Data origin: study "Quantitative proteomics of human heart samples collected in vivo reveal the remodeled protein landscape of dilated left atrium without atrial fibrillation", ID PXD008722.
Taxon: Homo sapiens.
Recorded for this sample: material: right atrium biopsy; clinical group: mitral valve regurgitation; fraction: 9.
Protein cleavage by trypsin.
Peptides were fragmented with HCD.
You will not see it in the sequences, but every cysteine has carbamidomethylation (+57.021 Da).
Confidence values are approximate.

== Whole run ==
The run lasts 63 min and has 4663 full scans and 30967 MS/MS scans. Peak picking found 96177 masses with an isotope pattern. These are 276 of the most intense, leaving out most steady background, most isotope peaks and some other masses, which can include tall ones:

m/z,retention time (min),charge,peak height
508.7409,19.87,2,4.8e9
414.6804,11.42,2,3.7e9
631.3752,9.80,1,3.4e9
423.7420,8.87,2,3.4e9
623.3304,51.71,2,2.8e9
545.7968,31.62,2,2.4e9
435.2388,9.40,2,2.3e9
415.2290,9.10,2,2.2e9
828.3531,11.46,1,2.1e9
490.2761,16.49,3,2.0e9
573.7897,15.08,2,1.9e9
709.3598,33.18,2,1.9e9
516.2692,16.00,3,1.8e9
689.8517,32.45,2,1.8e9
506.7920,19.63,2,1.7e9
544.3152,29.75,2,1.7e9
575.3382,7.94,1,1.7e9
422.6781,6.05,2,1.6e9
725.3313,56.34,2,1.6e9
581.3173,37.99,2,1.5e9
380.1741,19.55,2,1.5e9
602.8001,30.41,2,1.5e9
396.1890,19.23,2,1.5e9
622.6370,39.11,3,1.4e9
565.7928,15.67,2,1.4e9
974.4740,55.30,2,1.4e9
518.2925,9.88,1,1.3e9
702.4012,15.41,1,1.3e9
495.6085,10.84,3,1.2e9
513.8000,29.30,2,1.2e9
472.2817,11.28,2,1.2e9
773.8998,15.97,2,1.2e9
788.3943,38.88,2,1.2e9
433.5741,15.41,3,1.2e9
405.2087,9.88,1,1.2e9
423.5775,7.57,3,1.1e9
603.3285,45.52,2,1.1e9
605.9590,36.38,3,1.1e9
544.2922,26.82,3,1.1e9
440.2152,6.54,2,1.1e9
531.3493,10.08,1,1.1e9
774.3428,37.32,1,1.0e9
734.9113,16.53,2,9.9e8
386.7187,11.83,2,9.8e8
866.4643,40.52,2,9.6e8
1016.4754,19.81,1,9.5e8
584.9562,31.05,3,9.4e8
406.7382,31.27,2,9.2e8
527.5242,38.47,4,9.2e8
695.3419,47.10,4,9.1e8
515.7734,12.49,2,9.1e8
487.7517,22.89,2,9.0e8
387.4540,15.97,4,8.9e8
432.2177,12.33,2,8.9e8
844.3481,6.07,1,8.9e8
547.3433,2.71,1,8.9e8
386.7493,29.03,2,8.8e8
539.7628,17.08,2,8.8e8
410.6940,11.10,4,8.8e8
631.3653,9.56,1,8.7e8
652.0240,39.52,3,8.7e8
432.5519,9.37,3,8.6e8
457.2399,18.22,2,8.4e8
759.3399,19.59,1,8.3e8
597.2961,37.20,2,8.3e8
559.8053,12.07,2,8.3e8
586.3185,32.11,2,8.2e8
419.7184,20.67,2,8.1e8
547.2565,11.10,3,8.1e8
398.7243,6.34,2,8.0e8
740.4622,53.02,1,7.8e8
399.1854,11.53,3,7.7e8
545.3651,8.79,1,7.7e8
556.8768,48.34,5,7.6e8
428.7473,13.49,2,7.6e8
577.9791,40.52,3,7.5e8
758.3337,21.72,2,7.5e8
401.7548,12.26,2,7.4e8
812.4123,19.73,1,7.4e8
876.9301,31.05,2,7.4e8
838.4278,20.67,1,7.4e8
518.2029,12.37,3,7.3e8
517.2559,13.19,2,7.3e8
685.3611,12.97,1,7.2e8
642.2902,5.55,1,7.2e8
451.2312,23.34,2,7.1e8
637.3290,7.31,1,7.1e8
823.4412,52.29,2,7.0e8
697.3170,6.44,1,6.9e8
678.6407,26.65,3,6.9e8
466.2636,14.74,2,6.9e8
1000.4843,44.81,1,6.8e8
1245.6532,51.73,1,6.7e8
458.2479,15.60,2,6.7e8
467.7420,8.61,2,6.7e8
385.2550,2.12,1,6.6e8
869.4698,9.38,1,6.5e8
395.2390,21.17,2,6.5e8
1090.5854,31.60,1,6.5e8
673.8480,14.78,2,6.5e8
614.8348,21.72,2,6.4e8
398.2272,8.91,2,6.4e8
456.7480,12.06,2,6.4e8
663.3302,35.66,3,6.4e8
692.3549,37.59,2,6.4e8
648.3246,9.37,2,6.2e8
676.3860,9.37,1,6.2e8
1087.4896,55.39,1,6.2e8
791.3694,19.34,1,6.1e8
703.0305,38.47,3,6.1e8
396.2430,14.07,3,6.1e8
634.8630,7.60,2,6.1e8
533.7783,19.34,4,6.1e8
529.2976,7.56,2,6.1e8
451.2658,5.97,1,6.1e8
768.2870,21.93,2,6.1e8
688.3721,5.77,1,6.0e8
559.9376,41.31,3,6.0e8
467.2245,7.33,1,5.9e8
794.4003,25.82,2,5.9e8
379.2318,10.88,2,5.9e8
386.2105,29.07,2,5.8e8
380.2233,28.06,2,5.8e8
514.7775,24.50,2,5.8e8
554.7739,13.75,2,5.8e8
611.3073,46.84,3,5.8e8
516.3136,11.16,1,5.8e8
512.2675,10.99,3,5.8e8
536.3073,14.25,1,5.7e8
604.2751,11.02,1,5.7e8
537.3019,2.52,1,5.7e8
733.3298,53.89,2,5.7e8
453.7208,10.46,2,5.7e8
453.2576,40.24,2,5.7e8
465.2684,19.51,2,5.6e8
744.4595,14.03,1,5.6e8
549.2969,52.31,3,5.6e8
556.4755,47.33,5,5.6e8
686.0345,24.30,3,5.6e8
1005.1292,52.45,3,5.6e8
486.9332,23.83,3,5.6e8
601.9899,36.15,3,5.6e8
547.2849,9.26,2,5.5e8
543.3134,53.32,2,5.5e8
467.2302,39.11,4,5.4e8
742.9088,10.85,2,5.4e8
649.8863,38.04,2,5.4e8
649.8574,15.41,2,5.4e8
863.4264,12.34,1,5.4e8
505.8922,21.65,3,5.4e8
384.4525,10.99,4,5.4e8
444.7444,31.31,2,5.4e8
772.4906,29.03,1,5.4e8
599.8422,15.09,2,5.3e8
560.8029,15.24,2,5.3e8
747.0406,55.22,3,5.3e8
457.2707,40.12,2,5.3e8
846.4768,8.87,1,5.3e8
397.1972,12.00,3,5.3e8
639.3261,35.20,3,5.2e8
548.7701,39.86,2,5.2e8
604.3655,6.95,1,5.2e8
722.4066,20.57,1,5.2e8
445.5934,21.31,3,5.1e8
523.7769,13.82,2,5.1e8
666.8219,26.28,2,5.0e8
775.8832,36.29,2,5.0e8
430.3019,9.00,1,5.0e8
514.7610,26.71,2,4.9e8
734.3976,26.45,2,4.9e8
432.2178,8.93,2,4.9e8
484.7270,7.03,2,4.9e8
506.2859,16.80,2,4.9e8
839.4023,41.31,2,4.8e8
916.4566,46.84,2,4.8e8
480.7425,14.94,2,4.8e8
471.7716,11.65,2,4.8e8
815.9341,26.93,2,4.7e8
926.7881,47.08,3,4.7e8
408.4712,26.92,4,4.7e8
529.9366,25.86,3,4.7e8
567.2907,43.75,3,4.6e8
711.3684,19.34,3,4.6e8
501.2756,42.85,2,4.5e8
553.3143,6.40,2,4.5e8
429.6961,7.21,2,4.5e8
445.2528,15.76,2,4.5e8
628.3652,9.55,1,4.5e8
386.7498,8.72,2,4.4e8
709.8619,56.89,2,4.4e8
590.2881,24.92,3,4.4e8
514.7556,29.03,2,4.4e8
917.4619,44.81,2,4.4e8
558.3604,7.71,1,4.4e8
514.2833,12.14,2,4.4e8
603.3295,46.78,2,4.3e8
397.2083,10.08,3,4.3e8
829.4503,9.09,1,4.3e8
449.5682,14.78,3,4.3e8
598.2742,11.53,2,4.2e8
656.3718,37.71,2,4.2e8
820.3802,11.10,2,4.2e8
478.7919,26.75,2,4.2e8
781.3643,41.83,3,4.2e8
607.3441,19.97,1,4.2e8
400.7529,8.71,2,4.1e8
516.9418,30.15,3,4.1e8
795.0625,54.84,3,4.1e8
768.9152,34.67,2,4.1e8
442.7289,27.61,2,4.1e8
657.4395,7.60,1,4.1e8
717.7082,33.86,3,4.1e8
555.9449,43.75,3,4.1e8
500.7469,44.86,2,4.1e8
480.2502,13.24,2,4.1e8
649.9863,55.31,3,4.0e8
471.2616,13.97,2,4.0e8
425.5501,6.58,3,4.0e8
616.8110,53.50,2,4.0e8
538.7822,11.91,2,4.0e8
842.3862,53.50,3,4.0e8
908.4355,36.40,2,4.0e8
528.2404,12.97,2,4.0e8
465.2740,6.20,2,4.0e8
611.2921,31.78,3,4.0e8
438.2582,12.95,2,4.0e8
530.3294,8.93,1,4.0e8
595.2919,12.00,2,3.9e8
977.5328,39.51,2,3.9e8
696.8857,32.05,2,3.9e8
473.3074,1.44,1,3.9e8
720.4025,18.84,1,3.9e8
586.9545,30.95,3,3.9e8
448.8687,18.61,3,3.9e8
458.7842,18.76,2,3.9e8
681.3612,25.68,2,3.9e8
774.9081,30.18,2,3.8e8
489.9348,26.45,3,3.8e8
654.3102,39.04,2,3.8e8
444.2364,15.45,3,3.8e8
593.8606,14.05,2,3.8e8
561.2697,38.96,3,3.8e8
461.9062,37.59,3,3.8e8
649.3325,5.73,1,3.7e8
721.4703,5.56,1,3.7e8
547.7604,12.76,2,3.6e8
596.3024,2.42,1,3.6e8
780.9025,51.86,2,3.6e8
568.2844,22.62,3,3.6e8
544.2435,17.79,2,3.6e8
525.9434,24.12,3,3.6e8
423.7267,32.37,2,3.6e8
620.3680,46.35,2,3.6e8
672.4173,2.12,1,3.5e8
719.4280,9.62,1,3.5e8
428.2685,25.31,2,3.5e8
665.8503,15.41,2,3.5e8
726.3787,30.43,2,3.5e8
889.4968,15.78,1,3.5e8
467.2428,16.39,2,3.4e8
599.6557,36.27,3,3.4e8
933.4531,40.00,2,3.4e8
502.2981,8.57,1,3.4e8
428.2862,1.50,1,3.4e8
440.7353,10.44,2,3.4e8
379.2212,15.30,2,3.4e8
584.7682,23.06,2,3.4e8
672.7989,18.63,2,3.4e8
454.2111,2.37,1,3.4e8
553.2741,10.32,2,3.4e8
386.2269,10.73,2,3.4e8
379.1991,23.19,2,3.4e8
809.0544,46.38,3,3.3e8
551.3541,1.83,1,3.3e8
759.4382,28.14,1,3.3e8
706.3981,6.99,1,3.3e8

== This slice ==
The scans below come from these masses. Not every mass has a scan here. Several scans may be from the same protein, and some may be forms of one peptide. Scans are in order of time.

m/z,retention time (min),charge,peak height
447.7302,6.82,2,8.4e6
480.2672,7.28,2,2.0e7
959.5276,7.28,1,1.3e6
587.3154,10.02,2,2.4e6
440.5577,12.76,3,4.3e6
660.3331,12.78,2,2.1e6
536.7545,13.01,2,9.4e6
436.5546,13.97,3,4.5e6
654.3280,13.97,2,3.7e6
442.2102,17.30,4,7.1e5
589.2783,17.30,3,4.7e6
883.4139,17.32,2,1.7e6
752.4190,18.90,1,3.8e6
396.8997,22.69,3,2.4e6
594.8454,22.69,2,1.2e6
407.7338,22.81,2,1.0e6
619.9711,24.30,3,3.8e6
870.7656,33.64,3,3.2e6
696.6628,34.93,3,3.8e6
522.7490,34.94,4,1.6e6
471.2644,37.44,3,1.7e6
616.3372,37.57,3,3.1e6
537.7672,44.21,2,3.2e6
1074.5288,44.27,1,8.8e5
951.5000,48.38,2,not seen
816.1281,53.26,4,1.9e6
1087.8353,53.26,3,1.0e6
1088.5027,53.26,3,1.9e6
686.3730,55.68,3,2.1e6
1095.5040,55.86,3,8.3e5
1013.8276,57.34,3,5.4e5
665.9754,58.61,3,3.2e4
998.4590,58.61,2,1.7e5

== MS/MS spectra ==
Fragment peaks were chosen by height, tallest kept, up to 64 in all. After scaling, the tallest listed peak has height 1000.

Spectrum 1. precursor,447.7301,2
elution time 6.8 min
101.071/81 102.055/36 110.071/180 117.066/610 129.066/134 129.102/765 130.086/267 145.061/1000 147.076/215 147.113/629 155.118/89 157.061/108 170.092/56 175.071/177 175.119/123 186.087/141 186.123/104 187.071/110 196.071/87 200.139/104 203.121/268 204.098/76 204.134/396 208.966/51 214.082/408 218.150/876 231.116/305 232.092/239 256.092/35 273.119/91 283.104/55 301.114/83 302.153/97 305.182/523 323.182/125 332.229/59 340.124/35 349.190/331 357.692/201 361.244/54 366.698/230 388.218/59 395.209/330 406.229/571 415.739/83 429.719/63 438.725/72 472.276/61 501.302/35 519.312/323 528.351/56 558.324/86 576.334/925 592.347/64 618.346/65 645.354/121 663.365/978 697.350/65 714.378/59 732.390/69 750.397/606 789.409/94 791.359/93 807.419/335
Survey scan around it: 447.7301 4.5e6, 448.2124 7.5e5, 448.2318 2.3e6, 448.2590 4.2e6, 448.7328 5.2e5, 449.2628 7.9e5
What it could be:
1) SGSSGLTTGK, probability 99%
From: MICOS complex subunit MIC60 (IMMT, Q16891)
Interpreted peaks: 117.066: a2 | 129.102: y1-H2O | 130.086: y1-NH3 | 145.061: b2 | 147.076: int SS-CO | 147.113: y1 | 157.061: int SS-H2O | 175.071: int SS | 186.123: y2-H2O | 204.098: a3 | 204.134: y2 | 214.082: b3-H2O | 232.092: b3 | 301.114: b4-H2O | 305.182: y3 | 323.182: y7-H2O²⁺ | 366.698: y8-H2O²⁺ | 388.218: y4-H2O | 395.209: y9-H2O²⁺ | 406.229: y4 | 438.725: precursor-H2O²⁺ | 501.302: y5-H2O | 519.312: y5 | 558.324: y6-H2O | 576.334: y6 | 645.354: y7-H2O | 663.365: y7 | 732.390: y8-H2O | 750.397: y8 | 789.409: y9-H2O | 807.419: y9

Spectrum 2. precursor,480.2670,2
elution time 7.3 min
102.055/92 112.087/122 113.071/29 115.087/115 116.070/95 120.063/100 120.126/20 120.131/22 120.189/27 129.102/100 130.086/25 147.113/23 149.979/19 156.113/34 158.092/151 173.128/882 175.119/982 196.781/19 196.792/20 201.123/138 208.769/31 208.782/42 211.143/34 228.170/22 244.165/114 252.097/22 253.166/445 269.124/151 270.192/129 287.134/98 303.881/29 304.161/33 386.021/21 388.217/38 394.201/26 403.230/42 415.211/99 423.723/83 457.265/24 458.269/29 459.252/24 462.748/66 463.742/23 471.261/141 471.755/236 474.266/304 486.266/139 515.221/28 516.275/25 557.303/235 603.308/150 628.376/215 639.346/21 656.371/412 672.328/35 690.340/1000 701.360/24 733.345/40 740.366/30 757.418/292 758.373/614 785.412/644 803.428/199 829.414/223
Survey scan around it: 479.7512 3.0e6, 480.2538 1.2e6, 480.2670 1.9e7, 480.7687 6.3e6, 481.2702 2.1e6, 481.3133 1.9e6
What it could be:
1) LRSEAVER, probability 99%
From: UBX domain-containing protein 6 (UBXN6, Q9BZV1)
Interpreted peaks: 102.055: imm. E | 112.087: imm. R-NH3 | 158.092: y1-NH3 | 175.119: y1 | 253.166: b2-NH3 | 270.192: b2 | 287.134: y2-NH3 | 304.161: y2 | 403.230: y3 | 415.211: y7-NH3²⁺ | 423.723: y7²⁺ | 458.269: a4 | 471.261: precursor-H2O²⁺ | 471.755: precursor-NH3²⁺ | 474.266: y4 | 486.266: b4 | 557.303: b5 | 603.308: y5 | 628.376: a6 | 639.346: b6-NH3 | 656.371: b6 | 672.328: y6-H2O | 690.340: y6 | 757.418: a7 | 785.412: b7 | 829.414: y7-NH3

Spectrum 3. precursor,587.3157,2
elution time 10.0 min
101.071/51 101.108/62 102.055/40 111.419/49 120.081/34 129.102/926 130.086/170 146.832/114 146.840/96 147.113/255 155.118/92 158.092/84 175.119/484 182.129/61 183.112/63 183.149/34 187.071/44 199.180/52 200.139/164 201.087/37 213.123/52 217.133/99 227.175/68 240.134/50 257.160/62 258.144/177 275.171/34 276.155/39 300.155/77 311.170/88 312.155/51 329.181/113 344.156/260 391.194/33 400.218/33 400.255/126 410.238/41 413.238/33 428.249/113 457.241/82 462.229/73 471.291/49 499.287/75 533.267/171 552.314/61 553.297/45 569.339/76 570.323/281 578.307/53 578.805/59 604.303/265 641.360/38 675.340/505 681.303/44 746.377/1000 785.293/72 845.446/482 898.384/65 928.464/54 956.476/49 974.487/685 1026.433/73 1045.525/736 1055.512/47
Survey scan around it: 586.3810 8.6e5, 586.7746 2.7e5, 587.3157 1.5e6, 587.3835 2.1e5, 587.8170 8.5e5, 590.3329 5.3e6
What it could be:
1) KAEVAAAAASER, probability 99%
From: Tripartite motif-containing protein 55 (TRIM55, Q9BYV6)
Interpreted peaks: 101.108: a1 | 102.055: imm. E | 158.092: y1-NH3 | 175.119: y1 | 182.129: b2-H2O | 183.112: b2-NH3 | 200.139: b2 | 201.087: int AE | 300.155: int AEV | 311.170: b3-H2O | 312.155: b3-NH3 | 329.181: b3 | 391.194: y3 | 400.255: a4 | 410.238: b4-H2O | 428.249: b4 | 462.229: y4 | 471.291: a5 | 499.287: b5 | 533.267: y5 | 552.314: b6-H2O | 553.297: b6-NH3 | 570.323: b6 | 578.307: precursor-H2O²⁺ | 578.805: precursor-NH3²⁺ | 604.303: y6 | 641.360: b7 | 675.340: y7 | 746.377: y8 | 845.446: y9 | 956.476: y10-H2O | 974.487: y10 | 1045.525: y11

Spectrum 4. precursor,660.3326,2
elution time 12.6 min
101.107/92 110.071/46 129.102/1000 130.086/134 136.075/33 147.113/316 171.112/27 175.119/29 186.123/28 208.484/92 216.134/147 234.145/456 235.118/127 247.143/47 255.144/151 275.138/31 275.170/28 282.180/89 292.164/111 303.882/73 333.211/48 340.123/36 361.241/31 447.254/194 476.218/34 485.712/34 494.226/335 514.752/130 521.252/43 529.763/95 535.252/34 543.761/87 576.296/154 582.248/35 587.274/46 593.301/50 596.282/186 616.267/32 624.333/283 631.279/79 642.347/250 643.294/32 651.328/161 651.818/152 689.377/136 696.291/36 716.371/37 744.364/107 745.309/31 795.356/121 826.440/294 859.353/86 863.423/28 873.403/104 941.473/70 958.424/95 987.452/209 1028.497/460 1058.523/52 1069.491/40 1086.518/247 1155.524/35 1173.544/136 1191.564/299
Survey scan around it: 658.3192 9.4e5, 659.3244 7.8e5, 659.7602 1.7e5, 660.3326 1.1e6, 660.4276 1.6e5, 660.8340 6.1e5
What it could be:
1) KYSDHLENVSK, probability 99%
From: Tripartite motif-containing protein 55 (TRIM55, Q9BYV6)
Interpreted peaks: 101.107: a1 | 110.071: imm. H | 129.102: y1-H2O | 130.086: y1-NH3 | 136.075: imm. Y | 147.113: y1 | 216.134: y2-H2O | 234.145: y2 | 275.138: b2-NH3 | 292.164: b2 | 333.211: y3 | 340.123: int SDH | 447.254: y4 | 476.218: b4-H2O | 485.712: b8-NH3²⁺ | 494.226: b4 | 514.752: y9²⁺ | 535.252: b9-NH3²⁺ | 543.761: b9²⁺ | 576.296: y5 | 587.274: b10²⁺ | 596.282: y10²⁺ | 631.279: b5 | 651.328: precursor-H2O²⁺ | 651.818: precursor-NH3²⁺ | 689.377: y6 | 716.371: a6 | 744.364: b6 | 826.440: y7 | 873.403: b7 | 941.473: y8 | 987.452: b8 | 1028.497: y9 | 1058.523: a9 | 1069.491: b9-NH3 | 1086.518: b9 | 1155.524: b10-H2O | 1173.544: b10 | 1191.564: y10

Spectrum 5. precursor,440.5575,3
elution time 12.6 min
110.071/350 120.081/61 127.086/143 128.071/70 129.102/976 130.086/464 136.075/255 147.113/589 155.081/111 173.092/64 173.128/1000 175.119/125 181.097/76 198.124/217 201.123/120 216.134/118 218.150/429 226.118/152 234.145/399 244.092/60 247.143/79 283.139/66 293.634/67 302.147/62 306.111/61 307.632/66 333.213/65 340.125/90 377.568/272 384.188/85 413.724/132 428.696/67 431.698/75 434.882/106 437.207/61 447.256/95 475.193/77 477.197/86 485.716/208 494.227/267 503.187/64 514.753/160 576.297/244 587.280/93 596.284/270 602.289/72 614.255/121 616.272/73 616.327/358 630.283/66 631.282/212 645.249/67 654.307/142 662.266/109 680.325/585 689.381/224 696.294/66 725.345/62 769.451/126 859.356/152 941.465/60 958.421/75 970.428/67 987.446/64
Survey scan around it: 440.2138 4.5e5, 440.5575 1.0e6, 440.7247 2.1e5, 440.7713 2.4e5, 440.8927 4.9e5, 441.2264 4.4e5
Same neutral mass as scan 4, at another charge and at about the same time. The peaks in common include that scan's y2, y3, y4, y5, y6, y8, y9²⁺ and y10²⁺.
What it could be:
1) KYSDHLENVSK, probability 99%
From: Tripartite motif-containing protein 55 (TRIM55, Q9BYV6)
Interpreted peaks: 110.071: imm. H | 129.102: y1-H2O | 130.086: y1-NH3 | 136.075: imm. Y | 147.113: y1 | 181.097: b3-H2O²⁺ | 216.134: y2-H2O | 234.145: y2 | 244.092: int EN | 307.632: b5-NH3²⁺ | 333.213: y3 | 340.125: int SDH | 413.724: y7²⁺ | 428.696: b7-NH3²⁺ | 434.882: precursor-NH3³⁺ | 437.207: b7²⁺ | 447.256: y4 | 477.197: b4-NH3 | 485.716: b8-NH3²⁺ | 494.227: b4 | 503.187: int YSDH | 514.753: y9²⁺ | 576.297: y5 | 587.280: b10²⁺ | 596.284: y10²⁺ | 614.255: b5-NH3 | 631.282: b5 | 689.381: y6 | 941.465: y8 | 970.428: b8-NH3 | 987.446: b8

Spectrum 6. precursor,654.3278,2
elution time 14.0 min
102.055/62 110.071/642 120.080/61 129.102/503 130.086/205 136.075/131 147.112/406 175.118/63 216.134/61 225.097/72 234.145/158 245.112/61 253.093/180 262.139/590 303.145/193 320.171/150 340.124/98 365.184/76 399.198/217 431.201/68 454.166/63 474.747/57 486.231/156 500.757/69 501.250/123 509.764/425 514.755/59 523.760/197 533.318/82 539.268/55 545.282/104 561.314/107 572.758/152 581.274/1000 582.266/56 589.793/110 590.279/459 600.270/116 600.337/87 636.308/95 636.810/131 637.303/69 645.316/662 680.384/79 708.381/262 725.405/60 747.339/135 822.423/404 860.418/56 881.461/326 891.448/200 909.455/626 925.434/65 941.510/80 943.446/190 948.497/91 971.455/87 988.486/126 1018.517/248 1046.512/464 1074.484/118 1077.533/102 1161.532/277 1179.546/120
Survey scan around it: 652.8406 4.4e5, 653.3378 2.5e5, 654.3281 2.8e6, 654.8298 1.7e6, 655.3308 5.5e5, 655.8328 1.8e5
What it could be:
1) YRQLFNSHDK, probability 99%
From: Intersectin-1 (ITSN1, Q15811)
Interpreted peaks: 110.071: imm. H | 120.080: imm. F | 129.102: y1-H2O | 130.086: y1-NH3 | 136.075: imm. Y | 147.112: y1 | 225.097: int SH | 245.112: y2-NH3 | 253.093: int HD | 262.139: y2 | 303.145: b2-NH3 | 320.171: b2 | 340.124: int SHD | 399.198: y3 | 431.201: b3-NH3 | 454.166: int NSHD | 486.231: y4 | 514.755: b8-H2O²⁺ | 523.760: b8²⁺ | 533.318: a4 | 561.314: b4 | 572.758: b9-NH3²⁺ | 581.274: b9²⁺ | 582.266: y5-H2O | 600.270: y5 | 645.316: precursor-H2O²⁺ | 680.384: a5 | 708.381: b5 | 747.339: y6 | 822.423: b6 | 860.418: y7 | 881.461: a7 | 891.448: b7-H2O | 909.455: b7 | 971.455: y8-NH3 | 988.486: y8 | 1018.517: a8 | 1046.512: b8 | 1161.532: b9

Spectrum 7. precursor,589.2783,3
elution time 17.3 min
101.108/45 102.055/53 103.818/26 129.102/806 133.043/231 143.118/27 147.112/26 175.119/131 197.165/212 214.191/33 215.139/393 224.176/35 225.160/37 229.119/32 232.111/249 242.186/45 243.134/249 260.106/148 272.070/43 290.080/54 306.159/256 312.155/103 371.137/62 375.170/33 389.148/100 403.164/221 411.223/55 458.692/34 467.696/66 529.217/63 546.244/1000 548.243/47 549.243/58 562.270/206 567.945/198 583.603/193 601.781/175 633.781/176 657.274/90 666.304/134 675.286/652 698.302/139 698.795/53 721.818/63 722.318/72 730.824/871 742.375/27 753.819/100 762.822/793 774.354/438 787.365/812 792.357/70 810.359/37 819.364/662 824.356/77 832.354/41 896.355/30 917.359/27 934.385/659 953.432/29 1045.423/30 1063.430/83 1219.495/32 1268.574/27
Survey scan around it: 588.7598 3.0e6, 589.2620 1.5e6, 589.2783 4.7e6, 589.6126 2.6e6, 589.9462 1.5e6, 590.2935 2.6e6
What it could be:
1) KIEEVRDAM[Oxidation]ENEMR, probability 99%
From: MICOS complex subunit MIC60 (IMMT, Q16891)
Interpreted peaks: 101.108: a1 | 102.055: imm. E | 175.119: y1 | 214.191: a2 | 224.176: b2-H2O | 225.160: b2-NH3 | 242.186: b2 | 306.159: y2 | 549.243: y4 | 567.945: precursor-CH4SO³⁺ | 583.603: precursor-NH3³⁺ | 601.781: y10-CH4SO²⁺ | 633.781: y10²⁺ | 666.304: y11-CH4SO²⁺ | 698.302: y11²⁺ | 722.318: b12-NH3²⁺ | 730.824: y12-CH4SO²⁺ | 753.819: y12-H2O²⁺ | 762.822: y12²⁺ | 787.365: y13-CH4SO²⁺ | 810.359: y13-H2O²⁺ | 819.364: y13²⁺ | 832.354: y7-CH4SO | 896.355: y7
Apparently also in the isolation window: LECVEPNCR (2+, m/z 588.76): 243.134: b2 | 403.164: b3 | 546.244: y4 | 675.286: y5 | 774.354: y6 | 934.385: y7 | 1063.430: y8

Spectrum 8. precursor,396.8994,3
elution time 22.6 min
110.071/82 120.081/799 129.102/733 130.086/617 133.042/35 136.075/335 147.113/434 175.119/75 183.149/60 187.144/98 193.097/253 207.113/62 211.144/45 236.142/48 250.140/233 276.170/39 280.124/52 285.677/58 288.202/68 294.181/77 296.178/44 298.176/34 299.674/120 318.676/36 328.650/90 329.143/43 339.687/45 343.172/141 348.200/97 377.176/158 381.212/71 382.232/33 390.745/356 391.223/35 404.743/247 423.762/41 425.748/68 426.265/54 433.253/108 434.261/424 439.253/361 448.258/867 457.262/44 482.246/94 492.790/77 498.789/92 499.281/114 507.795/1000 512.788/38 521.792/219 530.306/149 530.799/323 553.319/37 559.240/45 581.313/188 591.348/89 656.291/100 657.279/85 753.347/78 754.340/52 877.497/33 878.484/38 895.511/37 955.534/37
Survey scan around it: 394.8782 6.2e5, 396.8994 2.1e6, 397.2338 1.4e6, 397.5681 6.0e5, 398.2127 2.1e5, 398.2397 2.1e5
What it could be:
1) RADRVPISFK, probability 99%
From: Trafficking protein particle complex subunit 11 (TRAPPC11, Q7Z392)
Interpreted peaks: 120.081: imm. F | 129.102: y1-H2O | 130.086: y1-NH3 | 147.113: y1 | 183.149: int PI-CO | 211.144: int PI | 250.140: b4²⁺ | 276.170: y2-H2O | 294.181: y2 | 296.178: y5²⁺ | 298.176: int PIS | 299.674: b5²⁺ | 339.687: b6-NH3²⁺ | 343.172: b3 | 348.200: b6²⁺ | 381.212: y3 | 391.223: precursor-NH3³⁺ | 404.743: b7²⁺ | 423.762: y7²⁺ | 439.253: b8-H2O²⁺ | 448.258: b8²⁺ | 482.246: b4-NH3 | 507.795: y9-H2O²⁺ | 512.788: b9-H2O²⁺ | 521.792: b9²⁺ | 581.313: b5-NH3 | 591.348: y5 | 877.497: b8-H2O | 878.484: b8-NH3 | 895.511: b8

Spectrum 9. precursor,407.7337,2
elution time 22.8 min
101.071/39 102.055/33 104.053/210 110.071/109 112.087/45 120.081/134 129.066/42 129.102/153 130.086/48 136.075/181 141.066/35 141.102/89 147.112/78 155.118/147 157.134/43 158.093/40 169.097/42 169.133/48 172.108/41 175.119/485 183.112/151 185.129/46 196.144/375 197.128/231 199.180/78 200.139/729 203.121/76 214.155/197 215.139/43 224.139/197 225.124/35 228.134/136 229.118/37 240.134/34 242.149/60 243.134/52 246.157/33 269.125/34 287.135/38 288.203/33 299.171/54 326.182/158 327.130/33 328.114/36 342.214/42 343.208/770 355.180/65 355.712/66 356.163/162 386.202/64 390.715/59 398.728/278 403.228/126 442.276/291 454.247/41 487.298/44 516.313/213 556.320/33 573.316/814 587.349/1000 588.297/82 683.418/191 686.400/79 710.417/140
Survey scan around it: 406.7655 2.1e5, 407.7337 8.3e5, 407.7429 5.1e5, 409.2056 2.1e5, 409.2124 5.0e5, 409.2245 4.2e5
What it could be:
1) QLMVPAR, probability 99%
From: ADAMTS-like protein 2 (ADAMTSL2, Q86TH1)
Interpreted peaks: 101.071: a1 | 104.053: imm. M | 112.087: imm. R-NH3 | 141.102: int PA-CO | 158.093: y1-NH3 | 169.097: int PA | 169.133: int VP-CO | 175.119: y1 | 197.128: int VP | 214.155: a2 | 224.139: b2-H2O | 225.124: b2-NH3 | 242.149: b2 | 246.157: y2 | 326.182: y3-NH3 | 343.208: y3 | 355.180: b3-H2O | 356.163: b3-NH3 | 398.728: precursor-H2O²⁺ | 442.276: y4 | 454.247: b4-H2O | 573.316: y5 | 686.400: y6

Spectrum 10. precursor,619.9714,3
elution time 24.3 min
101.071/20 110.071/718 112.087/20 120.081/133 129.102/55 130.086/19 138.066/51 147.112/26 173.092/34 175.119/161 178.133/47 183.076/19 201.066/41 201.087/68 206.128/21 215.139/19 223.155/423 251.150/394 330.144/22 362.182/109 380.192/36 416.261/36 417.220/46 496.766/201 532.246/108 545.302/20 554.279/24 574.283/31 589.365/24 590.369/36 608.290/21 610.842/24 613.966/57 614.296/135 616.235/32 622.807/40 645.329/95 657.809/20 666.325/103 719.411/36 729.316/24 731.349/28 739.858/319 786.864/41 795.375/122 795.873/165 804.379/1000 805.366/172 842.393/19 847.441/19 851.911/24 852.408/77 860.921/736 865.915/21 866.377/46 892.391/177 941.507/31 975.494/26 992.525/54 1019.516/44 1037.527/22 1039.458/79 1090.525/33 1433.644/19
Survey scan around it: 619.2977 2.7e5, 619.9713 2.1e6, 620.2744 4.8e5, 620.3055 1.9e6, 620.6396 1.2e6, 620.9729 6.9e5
What it could be:
1) HLEFSHDQYRELQR, probability 99%
From: N-acetylneuraminate-9-phosphate synthase (NANS, Q9NR45)
Interpreted peaks: 101.071: imm. Q | 110.071: imm. H | 112.087: imm. R-NH3 | 120.081: imm. F | 175.119: y1 | 223.155: a2 | 251.150: b2 | 362.182: b3-H2O | 380.192: b3 | 416.261: y3 | 496.766: y7²⁺ | 545.302: y4 | 554.279: y8²⁺ | 574.283: y13³⁺ | 613.966: precursor-H2O³⁺ | 614.296: b5 | 622.807: y9²⁺ | 657.809: y10-NH3²⁺ | 666.325: y10²⁺ | 731.349: y11-NH3²⁺ | 739.858: y11²⁺ | 795.375: y12-H2O²⁺ | 795.873: y12-NH3²⁺ | 804.379: y12²⁺ | 842.393: b13²⁺ | 847.441: y6-NH3 | 851.911: y13-H2O²⁺ | 852.408: y13-NH3²⁺ | 860.921: y13²⁺ | 866.377: b7 | 975.494: y7-NH3 | 992.525: y7 | 1090.525: y8-NH3

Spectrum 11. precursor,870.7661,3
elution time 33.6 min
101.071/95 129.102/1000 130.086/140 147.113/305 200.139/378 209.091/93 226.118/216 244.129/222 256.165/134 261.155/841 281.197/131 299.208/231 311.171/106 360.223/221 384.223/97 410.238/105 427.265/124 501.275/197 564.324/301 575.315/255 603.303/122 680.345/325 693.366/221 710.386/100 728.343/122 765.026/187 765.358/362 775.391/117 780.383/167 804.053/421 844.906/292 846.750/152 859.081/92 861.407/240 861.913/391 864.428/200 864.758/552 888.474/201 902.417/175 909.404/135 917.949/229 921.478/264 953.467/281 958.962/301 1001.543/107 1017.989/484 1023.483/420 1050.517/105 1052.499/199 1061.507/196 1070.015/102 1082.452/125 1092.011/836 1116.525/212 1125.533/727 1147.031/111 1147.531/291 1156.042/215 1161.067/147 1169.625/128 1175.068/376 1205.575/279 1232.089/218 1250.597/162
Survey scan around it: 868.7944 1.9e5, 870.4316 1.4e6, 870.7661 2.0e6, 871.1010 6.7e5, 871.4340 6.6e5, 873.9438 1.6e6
What it could be:
1) RIQH[Oxidation]ELEEAEERADIAESQVNK, probability 35%
From: Myosin-1 (MYH1, P12882), if the peptide is right
Interpreted peaks: 101.071: imm. Q | 129.102: y1-H2O | 130.086: y1-NH3 | 147.113: y1 | 244.129: y2-NH3 | 261.155: y2 | 360.223: y3 | 575.315: y5 | 680.345: b5 | 775.391: y7 | 780.383: y14²⁺ | 844.906: y15²⁺ | 861.913: b14²⁺ | 864.758: precursor-H2O³⁺ | 888.474: y8

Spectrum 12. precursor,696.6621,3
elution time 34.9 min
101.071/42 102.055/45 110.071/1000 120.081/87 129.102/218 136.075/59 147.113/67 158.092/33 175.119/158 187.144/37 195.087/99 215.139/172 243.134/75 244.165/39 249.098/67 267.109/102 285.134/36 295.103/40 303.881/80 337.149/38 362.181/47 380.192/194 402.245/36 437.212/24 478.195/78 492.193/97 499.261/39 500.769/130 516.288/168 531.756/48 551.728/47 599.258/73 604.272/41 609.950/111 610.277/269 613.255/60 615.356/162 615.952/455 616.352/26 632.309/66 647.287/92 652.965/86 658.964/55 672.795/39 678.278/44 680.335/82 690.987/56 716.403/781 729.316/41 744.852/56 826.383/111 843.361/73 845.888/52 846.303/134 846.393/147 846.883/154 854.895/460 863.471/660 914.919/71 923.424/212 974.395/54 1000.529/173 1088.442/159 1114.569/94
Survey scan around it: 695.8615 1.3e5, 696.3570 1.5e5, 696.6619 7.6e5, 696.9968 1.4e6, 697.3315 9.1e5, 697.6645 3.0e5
What it could be:
1) IEHGYENMNHFTVNLNR, probability 99%
From: Tripartite motif-containing protein 55 (TRIM55, Q9BYV6)
Interpreted peaks: 102.055: imm. E | 110.071: imm. H | 120.081: imm. F | 136.075: imm. Y | 158.092: y1-NH3 | 175.119: y1 | 195.087: int HG | 215.139: a2 | 243.134: b2 | 249.098: int EH-H2O | 267.109: int EH | 285.134: int HF | 362.181: b3-H2O | 380.192: b3 | 402.245: y3 | 437.212: b4 | 499.261: y4-NH3 | 500.769: y8²⁺ | 516.288: y4 | 613.255: b10²⁺ | 615.356: y5 | 615.952: y15³⁺ | 658.964: y16³⁺ | 678.278: b11-NH3²⁺ | 680.335: y11²⁺ | 690.987: precursor-NH3³⁺ | 716.403: y6 | 729.316: b6 | 744.852: y12²⁺ | 826.383: y13²⁺ | 843.361: b7 | 845.888: y14-H2O²⁺ | 854.895: y14²⁺ | 863.471: y7 | 914.919: y15-NH3²⁺ | 923.424: y15²⁺ | 974.395: b8 | 1000.529: y8 | 1088.442: b9 | 1114.569: y9

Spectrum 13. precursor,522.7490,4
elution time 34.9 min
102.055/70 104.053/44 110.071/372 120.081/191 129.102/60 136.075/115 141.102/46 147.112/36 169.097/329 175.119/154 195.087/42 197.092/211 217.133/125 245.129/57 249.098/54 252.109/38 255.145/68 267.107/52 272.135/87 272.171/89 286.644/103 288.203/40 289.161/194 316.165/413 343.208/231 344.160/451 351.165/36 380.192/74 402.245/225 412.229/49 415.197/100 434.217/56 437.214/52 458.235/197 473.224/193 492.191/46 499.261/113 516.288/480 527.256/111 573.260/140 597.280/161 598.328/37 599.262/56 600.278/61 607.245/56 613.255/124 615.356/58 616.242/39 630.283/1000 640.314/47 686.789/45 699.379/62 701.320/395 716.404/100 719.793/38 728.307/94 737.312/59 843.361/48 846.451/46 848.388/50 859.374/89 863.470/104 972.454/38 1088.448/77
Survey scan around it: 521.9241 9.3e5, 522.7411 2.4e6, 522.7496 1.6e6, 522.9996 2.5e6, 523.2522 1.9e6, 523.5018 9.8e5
Same neutral mass as scan 12, at another charge and at about the same time. Recurring here: scan 12's b9, b10²⁺, y1, y3, y4, y5, y6 and y7.
What it could be:
1) IEHGYENMNHFTVNLNR, probability 99%
From: Tripartite motif-containing protein 55 (TRIM55, Q9BYV6)
Interpreted peaks: 102.055: imm. E | 104.053: imm. M | 110.071: imm. H | 120.081: imm. F | 136.075: imm. Y | 175.119: y1 | 272.135: y2-NH3 | 289.161: y2 | 380.192: b3 | 402.245: y3 | 437.214: b4 | 499.261: y4-NH3 | 516.288: y4 | 598.328: y5-NH3 | 600.278: b5 | 613.255: b10²⁺ | 615.356: y5 | 686.789: b11²⁺ | 699.379: y6-NH3 | 716.404: y6 | 728.307: b12-H2O²⁺ | 737.312: b12²⁺ | 843.361: b7 | 846.451: y7-NH3 | 863.470: y7 | 1088.448: b9

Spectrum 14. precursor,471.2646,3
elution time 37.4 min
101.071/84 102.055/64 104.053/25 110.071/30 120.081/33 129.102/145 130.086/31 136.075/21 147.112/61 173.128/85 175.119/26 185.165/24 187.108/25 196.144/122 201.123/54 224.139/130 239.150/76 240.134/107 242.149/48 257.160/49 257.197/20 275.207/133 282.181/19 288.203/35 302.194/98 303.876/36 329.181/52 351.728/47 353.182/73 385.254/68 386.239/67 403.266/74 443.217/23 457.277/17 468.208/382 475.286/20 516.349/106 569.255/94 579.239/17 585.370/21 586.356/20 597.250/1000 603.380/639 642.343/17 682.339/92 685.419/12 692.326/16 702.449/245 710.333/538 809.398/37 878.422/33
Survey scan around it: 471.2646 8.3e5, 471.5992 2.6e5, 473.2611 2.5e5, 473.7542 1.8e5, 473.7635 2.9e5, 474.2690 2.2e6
What it could be:
1) [Gln->pyro-Glu]-QENIELGEKLKK, probability 99%
From: Gamma-taxilin (TXLNG, Q9NUQ3)
Interpreted peaks: 101.071: imm. Q | 102.055: imm. E | 129.102: y1-H2O | 130.086: y1-NH3 | 147.112: y1 | 257.197: y2-H2O | 275.207: y2 | 351.728: y6²⁺ | 468.208: b4 | 569.255: a5 | 579.239: b5-H2O | 586.356: y10²⁺ | 597.250: b5 | 682.339: a6 | 685.419: y6-NH3 | 692.326: b6-H2O | 702.449: y6 | 710.333: b6

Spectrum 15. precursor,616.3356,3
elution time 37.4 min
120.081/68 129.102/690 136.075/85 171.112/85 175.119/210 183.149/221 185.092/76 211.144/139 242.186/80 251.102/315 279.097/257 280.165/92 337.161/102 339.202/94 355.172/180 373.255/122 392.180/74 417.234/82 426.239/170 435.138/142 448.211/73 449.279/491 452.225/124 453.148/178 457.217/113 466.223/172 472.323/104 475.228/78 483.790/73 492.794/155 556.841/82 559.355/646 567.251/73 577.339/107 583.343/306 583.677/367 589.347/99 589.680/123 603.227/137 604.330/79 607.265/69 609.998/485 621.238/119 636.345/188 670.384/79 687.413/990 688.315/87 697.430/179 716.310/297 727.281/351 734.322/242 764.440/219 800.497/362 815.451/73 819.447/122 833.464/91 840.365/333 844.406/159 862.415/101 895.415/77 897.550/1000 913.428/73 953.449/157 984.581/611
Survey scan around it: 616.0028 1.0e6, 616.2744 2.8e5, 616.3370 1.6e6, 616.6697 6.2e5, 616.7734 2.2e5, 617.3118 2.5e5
What it could be: none found

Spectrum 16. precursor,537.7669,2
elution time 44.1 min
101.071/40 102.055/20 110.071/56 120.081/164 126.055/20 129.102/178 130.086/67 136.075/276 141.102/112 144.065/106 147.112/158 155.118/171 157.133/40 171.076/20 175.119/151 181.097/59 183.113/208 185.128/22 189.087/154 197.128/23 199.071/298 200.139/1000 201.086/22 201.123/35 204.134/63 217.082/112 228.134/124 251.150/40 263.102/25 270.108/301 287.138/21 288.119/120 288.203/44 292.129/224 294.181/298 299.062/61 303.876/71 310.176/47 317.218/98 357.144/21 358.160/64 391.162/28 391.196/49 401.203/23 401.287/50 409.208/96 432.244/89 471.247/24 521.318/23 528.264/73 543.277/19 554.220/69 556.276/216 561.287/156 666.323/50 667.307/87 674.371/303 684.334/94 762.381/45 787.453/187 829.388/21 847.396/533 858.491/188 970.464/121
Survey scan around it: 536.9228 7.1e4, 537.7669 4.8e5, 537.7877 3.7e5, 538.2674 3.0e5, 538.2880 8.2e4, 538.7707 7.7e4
What it could be:
1) NIYQFDFK, probability 99%
From: Inositol polyphosphate-5-phosphatase A (INPP5A, Q14642)
Interpreted peaks: 101.071: imm. Q | 120.081: imm. F | 129.102: y1-H2O | 130.086: y1-NH3 | 136.075: imm. Y | 147.112: y1 | 200.139: a2 | 228.134: b2 | 263.102: int FD | 292.129: int YQ | 294.181: y2 | 391.162: int QFD | 391.196: b3 | 409.208: y3 | 554.220: int YQFD | 556.276: y4 | 666.323: b5 | 667.307: y5-NH3 | 684.334: y5 | 829.388: y6-H2O | 847.396: y6

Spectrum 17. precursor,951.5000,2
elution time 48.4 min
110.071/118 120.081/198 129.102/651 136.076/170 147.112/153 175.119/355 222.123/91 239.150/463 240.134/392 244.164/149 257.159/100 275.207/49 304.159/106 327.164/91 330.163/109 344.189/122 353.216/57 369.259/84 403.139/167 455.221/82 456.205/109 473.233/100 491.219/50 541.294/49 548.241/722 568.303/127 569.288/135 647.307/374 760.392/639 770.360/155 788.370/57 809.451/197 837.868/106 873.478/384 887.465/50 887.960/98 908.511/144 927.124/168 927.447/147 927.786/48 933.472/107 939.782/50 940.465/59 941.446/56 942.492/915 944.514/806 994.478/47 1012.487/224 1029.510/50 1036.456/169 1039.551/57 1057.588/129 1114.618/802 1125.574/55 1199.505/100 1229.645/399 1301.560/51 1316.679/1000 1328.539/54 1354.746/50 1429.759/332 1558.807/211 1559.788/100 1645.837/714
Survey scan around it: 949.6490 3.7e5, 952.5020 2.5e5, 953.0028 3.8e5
What it could be:
1) QKSELSDGIAILVGSNDR, probability 99%
From: Tripartite motif-containing protein 55 (TRIM55, Q9BYV6)
Interpreted peaks: 175.119: y1 | 239.150: b2-H2O | 240.134: b2-NH3 | 257.159: b2 | 327.164: b3-NH3 | 330.163: int SEL | 344.189: b3 | 455.221: b4-H2O | 456.205: b4-NH3 | 473.233: b4 | 491.219: y4 | 548.241: y5 | 568.303: b5-H2O | 569.288: b5-NH3 | 647.307: y6 | 760.392: y7 | 770.360: b7-H2O | 788.370: b7 | 873.478: y8 | 887.465: y17²⁺ | 887.960: y17²⁺ 13C | 940.465: b9-H2O | 941.446: b9-NH3 | 942.492: precursor-H2O²⁺ | 944.514: y9 | 1012.487: b10-NH3 | 1029.510: b10 | 1057.588: y10 | 1114.618: y11 | 1125.574: b11-NH3 | 1229.645: y12 | 1316.679: y13 | 1354.746: b13 | 1429.759: y14 | 1558.807: y15 | 1645.837: y16

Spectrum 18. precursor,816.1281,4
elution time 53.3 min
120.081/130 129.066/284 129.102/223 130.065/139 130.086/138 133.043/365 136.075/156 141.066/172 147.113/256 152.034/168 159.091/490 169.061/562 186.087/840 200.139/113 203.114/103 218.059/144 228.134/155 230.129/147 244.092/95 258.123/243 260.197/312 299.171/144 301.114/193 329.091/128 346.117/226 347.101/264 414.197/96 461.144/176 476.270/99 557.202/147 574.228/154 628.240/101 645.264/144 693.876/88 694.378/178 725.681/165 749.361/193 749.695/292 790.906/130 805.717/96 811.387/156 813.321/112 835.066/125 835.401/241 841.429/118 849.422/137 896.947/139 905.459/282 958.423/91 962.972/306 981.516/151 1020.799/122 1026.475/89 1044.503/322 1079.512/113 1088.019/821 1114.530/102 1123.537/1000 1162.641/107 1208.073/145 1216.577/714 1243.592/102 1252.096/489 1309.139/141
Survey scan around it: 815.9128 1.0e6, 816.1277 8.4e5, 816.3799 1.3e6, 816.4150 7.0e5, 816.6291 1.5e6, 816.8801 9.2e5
What it could be:
1) GQCGENLAWASYDQTGKEVADRWYSEIK, probability 98%
From: Golgi-associated plant pathogenesis-related protein 1 (GLIPR2, Q9H4G4)
Interpreted peaks: 129.102: y1-H2O | 130.086: y1-NH3 | 133.043: imm. C(cam) | 136.075: imm. Y | 147.113: y1 | 159.091: imm. W | 169.061: b2-NH3 | 186.087: b2 | 200.139: int NL-CO | 218.059: int CG | 228.134: int NL | 230.129: y4-NH3²⁺ | 244.092: int EN | 258.123: int AW | 260.197: y2 | 299.171: int NLA | 301.114: int GEN | 329.091: b3-NH3 | 346.117: b3 | 347.101: int CGE | 414.197: int GENL | 461.144: int CGEN | 476.270: y4 | 725.681: y18³⁺ | 749.361: y19³⁺ | 749.695: y19³⁺ 13C | 790.906: y13²⁺ | 811.387: y20³⁺ | 813.321: b8-NH3 | 835.066: y21³⁺ | 835.401: y21³⁺ 13C | 841.429: y14²⁺ | 896.947: y15-NH3²⁺ | 905.459: y15²⁺ | 958.423: b25³⁺ | 962.972: y16²⁺ | 981.516: y7 | 1044.503: y17²⁺ | 1079.512: y8-NH3 | 1088.019: y18²⁺ | 1114.530: y19-H2O²⁺ | 1123.537: y19²⁺ | 1208.073: y20-NH3²⁺ | 1216.577: y20²⁺ | 1243.592: y21-NH3²⁺ | 1252.096: y21²⁺

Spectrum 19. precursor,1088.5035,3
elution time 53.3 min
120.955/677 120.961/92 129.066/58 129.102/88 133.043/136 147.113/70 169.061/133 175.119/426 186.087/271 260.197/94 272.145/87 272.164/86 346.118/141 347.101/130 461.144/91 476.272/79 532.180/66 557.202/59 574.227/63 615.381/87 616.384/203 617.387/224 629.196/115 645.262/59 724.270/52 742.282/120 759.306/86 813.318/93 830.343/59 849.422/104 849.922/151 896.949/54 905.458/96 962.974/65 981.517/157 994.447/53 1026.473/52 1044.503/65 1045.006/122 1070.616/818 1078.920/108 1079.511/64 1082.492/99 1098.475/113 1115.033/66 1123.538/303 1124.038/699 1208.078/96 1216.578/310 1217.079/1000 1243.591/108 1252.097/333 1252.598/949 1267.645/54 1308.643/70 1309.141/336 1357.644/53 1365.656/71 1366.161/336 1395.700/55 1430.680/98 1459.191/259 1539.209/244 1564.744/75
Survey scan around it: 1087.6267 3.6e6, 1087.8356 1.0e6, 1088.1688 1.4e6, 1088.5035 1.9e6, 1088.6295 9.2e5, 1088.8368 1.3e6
What it could be:
1) GQCGENLAWASYDQTGKEVADRWYSEIK as its M+2 isotope, probability 99%
From: Golgi-associated plant pathogenesis-related protein 1 (GLIPR2, Q9H4G4)
Interpreted peaks: 129.102: y1-H2O | 133.043: imm. C(cam) | 147.113: y1 | 169.061: b2-NH3 | 186.087: b2 | 260.197: y2 | 346.118: b3 | 347.101: int CGE | 461.144: int CGEN | 476.272: y4 | 532.180: b5 | 629.196: b6-NH3 | 742.282: b7-NH3 | 759.306: b7 | 813.318: b8-NH3 | 830.343: b8 | 896.949: y15-NH3²⁺ | 905.458: y15²⁺ | 962.974: y16²⁺ | 981.517: y7 | 1044.503: y17²⁺ | 1045.006: y17²⁺ 13C | 1079.511: y8-NH3 | 1115.033: y19-NH3²⁺ | 1123.538: y19²⁺ | 1124.038: y19²⁺ 13C | 1216.578: y20²⁺ | 1217.079: y20²⁺ 13C | 1243.591: y21-NH3²⁺ | 1252.097: y21²⁺ | 1252.598: y21²⁺ 13C | 1308.643: y22²⁺ | 1309.141: y22²⁺ 13C | 1365.656: y23²⁺ | 1366.161: y23²⁺ 13C | 1395.700: y11

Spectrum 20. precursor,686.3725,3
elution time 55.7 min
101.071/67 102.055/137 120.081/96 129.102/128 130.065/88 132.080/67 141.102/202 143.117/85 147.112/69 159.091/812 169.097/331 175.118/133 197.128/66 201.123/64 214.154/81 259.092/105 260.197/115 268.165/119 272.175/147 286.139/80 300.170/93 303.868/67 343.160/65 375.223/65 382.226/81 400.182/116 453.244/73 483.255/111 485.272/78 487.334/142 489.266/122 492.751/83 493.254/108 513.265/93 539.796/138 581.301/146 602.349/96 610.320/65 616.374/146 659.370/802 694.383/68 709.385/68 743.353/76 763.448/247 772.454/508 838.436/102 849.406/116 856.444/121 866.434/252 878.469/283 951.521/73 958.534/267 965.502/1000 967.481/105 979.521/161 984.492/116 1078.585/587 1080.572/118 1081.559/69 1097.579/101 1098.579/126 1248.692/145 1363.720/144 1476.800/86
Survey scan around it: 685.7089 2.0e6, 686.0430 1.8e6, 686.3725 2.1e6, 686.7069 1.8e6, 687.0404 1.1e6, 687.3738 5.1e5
What it could be:
1) PAVNAQLDGIISDFEALKR, probability 99%
From: Isoform 5 of Septin-9 (SEPTIN9, Q9UHD8-5)
Interpreted peaks: 101.071: imm. Q | 102.055: imm. E | 120.081: imm. F | 141.102: a2 | 169.097: b2 | 175.118: y1 | 201.123: int IS | 268.165: b3 | 286.139: int LDG | 382.226: y6²⁺ | 453.244: b5 | 483.255: y8²⁺ | 487.334: y4 | 539.796: y9²⁺ | 581.301: b6 | 616.374: y5 | 694.383: b7 | 763.448: y6 | 838.436: a9 | 849.406: b9-NH3 | 866.434: b9 | 878.469: y7 | 951.521: a10 | 965.502: y8 | 979.521: b10 | 1078.585: y9 | 1248.692: y11 | 1363.720: y12 | 1476.800: y13

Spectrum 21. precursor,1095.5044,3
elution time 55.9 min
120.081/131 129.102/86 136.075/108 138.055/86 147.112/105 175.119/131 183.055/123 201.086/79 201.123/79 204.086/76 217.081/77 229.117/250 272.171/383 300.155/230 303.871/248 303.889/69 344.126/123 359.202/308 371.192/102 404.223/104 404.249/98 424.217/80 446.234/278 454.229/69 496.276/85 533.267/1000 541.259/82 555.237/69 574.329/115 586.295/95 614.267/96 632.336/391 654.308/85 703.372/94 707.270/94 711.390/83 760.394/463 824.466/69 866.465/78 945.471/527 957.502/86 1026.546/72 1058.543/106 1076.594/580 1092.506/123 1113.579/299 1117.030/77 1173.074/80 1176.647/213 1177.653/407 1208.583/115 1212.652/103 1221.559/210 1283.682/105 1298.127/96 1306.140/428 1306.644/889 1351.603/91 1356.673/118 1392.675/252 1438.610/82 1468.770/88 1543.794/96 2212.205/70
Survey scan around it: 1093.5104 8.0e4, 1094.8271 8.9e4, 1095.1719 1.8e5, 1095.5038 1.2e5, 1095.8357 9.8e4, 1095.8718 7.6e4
What it could be:
1) DAPSGIGSIFLSASELEDGSEEM[Oxidation]GQGAVSSSPR as its M+1 isotope, probability 90%
From: Interferon-induced protein with tetratricopeptide repeats 3 (IFIT3, O14879)
Interpreted peaks: 120.081: imm. F | 175.119: y1 | 272.171: y2 | 359.202: y3 | 446.234: y4 | 533.267: y5 | 541.259: b6 | 632.336: y6 | 703.372: y7 | 760.394: y8 | 945.471: b10 | 1058.543: b11 | 1092.506: y11 | 1221.559: y12

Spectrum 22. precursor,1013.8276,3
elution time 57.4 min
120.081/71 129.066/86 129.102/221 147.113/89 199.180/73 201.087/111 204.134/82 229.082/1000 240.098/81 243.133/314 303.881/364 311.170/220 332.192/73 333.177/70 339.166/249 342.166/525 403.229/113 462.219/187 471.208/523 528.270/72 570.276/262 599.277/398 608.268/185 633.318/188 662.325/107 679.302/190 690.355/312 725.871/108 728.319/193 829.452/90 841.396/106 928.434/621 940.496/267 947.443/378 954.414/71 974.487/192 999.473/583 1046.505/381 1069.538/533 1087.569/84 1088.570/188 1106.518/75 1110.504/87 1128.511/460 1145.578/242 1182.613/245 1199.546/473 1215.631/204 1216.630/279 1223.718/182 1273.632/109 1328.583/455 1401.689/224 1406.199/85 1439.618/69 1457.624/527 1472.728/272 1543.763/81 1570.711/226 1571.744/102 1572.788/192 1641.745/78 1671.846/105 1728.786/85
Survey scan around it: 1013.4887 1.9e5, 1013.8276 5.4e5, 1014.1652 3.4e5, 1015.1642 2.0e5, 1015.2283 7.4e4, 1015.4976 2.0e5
What it could be:
1) KQVEQEKSELQAALEEAEASLEHEEGK, probability 99%
From: Myosin-1 (MYH1, P12882)
Interpreted peaks: 120.081: b2-H2O²⁺ | 129.102: y1-H2O | 147.113: y1 | 204.134: y2 | 333.177: y3 | 462.219: y4 | 599.277: y5 | 728.319: y6 | 841.396: y7 | 928.434: y8 | 999.473: y9 | 1110.504: y10-H2O | 1128.511: y10 | 1182.613: b10-NH3 | 1199.546: y11 | 1328.583: y12 | 1439.618: y13-H2O | 1457.624: y13 | 1570.711: y14 | 1641.745: y15
Apparently also in the isolation window: QQVEGTAQEAVSAAGAAAQQVVDQATEAGQK (3+, m/z 1014.50): 332.192: y3 | 403.229: y4 | 633.318: y6 | 947.443: y9 | 1046.505: y10 | 1145.578: y11 | 1273.632: y12 | 1401.689: y13 | 1472.728: y14 | 1543.763: y15

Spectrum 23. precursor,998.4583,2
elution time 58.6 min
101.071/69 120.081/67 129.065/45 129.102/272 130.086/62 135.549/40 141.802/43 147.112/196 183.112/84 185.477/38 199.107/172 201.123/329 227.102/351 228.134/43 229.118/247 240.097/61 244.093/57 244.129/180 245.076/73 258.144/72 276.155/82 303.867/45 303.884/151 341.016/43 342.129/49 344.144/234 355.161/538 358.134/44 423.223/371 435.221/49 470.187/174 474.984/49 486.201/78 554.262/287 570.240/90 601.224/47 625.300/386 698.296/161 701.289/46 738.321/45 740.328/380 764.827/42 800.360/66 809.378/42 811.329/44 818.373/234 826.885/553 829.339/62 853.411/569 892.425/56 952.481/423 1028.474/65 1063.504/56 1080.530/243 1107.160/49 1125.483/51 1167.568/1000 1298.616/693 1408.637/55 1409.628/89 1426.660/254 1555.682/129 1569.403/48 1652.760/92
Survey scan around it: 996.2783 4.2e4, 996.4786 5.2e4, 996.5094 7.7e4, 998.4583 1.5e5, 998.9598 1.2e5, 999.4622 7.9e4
What it could be:
1) N[Deamidated]LDPEQMSQVLDAMFEK, probability 99%
From: cAMP-dependent protein kinase type II-beta regulatory subunit (PRKAR2B, P31323)
Interpreted peaks: 101.071: imm. Q | 120.081: imm. F | 129.102: y1-H2O | 130.086: y1-NH3 | 147.112: y1 | 199.107: int PE-CO | 201.123: a2 | 227.102: int PE | 228.134: int QV | 229.118: b2 | 258.144: y2-H2O | 276.155: y2 | 342.129: int DPE | 344.144: b3 | 355.161: int PEQ | 423.223: y3 | 470.187: int DPEQ | 486.201: int PEQM | 554.262: y4 | 570.240: b5 | 625.300: y5 | 698.296: b6 | 701.289: int PEQMSQ | 740.328: y6 | 811.329: b7-H2O | 818.373: y14-NH3²⁺ | 826.885: y14²⁺ | 829.339: b7 | 853.411: y7 | 952.481: y8 | 1063.504: y9-NH3 | 1080.530: y9 | 1125.483: b10-H2O | 1167.568: y10 | 1298.616: y11 | 1409.628: y12-NH3 | 1426.660: y12 | 1652.760: y14

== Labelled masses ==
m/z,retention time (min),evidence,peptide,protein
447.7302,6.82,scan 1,SGSSGLTTGK,IMMT
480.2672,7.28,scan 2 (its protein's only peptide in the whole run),LRSEAVER,UBXN6 (rests on one peptide)
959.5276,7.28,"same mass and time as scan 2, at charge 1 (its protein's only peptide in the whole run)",LRSEAVER,UBXN6 (rests on one peptide)
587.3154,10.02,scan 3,KAEVAAAAASER,TRIM55
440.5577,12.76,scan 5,KYSDHLENVSK,TRIM55
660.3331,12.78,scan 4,KYSDHLENVSK,TRIM55
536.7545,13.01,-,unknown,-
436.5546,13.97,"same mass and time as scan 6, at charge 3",YRQLFNSHDK,ITSN1
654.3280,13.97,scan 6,YRQLFNSHDK,ITSN1
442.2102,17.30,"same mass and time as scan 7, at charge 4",KIEEVRDAM[Oxidation]ENEMR,IMMT
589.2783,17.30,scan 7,KIEEVRDAM[Oxidation]ENEMR,IMMT
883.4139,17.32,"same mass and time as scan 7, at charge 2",KIEEVRDAM[Oxidation]ENEMR,IMMT
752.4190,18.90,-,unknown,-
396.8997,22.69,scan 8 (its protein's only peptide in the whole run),RADRVPISFK,TRAPPC11 (rests on one peptide)
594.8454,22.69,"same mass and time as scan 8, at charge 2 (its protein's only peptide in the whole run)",RADRVPISFK,TRAPPC11 (rests on one peptide)
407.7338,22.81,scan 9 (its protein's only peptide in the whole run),QLMVPAR,ADAMTSL2 (rests on one peptide)
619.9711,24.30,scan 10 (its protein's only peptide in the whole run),HLEFSHDQYRELQR,NANS (rests on one peptide)
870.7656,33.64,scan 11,RIQH[Oxidation]ELEEAEERADIAESQVNK (only a guess),"MYH1, if the peptide is right"
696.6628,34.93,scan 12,IEHGYENMNHFTVNLNR,TRIM55
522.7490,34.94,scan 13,IEHGYENMNHFTVNLNR,TRIM55
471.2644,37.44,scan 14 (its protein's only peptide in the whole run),[Gln->pyro-Glu]-QENIELGEKLKK,TXLNG (rests on one peptide)
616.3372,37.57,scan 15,unknown,-
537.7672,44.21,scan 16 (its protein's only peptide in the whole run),NIYQFDFK,INPP5A (rests on one peptide)
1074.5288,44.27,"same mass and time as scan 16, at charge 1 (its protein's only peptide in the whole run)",NIYQFDFK,INPP5A (rests on one peptide)
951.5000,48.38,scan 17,QKSELSDGIAILVGSNDR,TRIM55
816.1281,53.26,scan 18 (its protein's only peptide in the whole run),GQCGENLAWASYDQTGKEVADRWYSEIK,GLIPR2 (rests on one peptide)
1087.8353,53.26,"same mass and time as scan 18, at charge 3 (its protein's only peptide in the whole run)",GQCGENLAWASYDQTGKEVADRWYSEIK,GLIPR2 (rests on one peptide)
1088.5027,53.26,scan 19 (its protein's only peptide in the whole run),GQCGENLAWASYDQTGKEVADRWYSEIK as its M+2 isotope,GLIPR2 (rests on one peptide)
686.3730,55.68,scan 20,PAVNAQLDGIISDFEALKR,SEPTIN9
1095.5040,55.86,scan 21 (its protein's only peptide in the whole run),DAPSGIGSIFLSASELEDGSEEM[Oxidation]GQGAVSSSPR as its M+1 isotope,IFIT3 (rests on one peptide)
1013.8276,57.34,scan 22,KQVEQEKSELQAALEEAEASLEHEEGK,MYH1
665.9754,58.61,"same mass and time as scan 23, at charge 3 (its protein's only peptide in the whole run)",N[Deamidated]LDPEQMSQVLDAMFEK,PRKAR2B (rests on one peptide)
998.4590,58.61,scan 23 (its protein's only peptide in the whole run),N[Deamidated]LDPEQMSQVLDAMFEK,PRKAR2B (rests on one peptide)

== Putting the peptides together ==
- Scans 1 and 7: 2 peptides of MICOS complex subunit MIC60 (IMMT, Q16891). These scans cover residues 36-45 and 467-480 of its 758 residues.
- Scans 3, 4, 5, 12, 13 and 17: 4 peptides of Tripartite motif-containing protein 55 (TRIM55, Q9BYV6). These scans cover residues 168-185, 250-260, 300-316 and 481-492 of its 548 residues.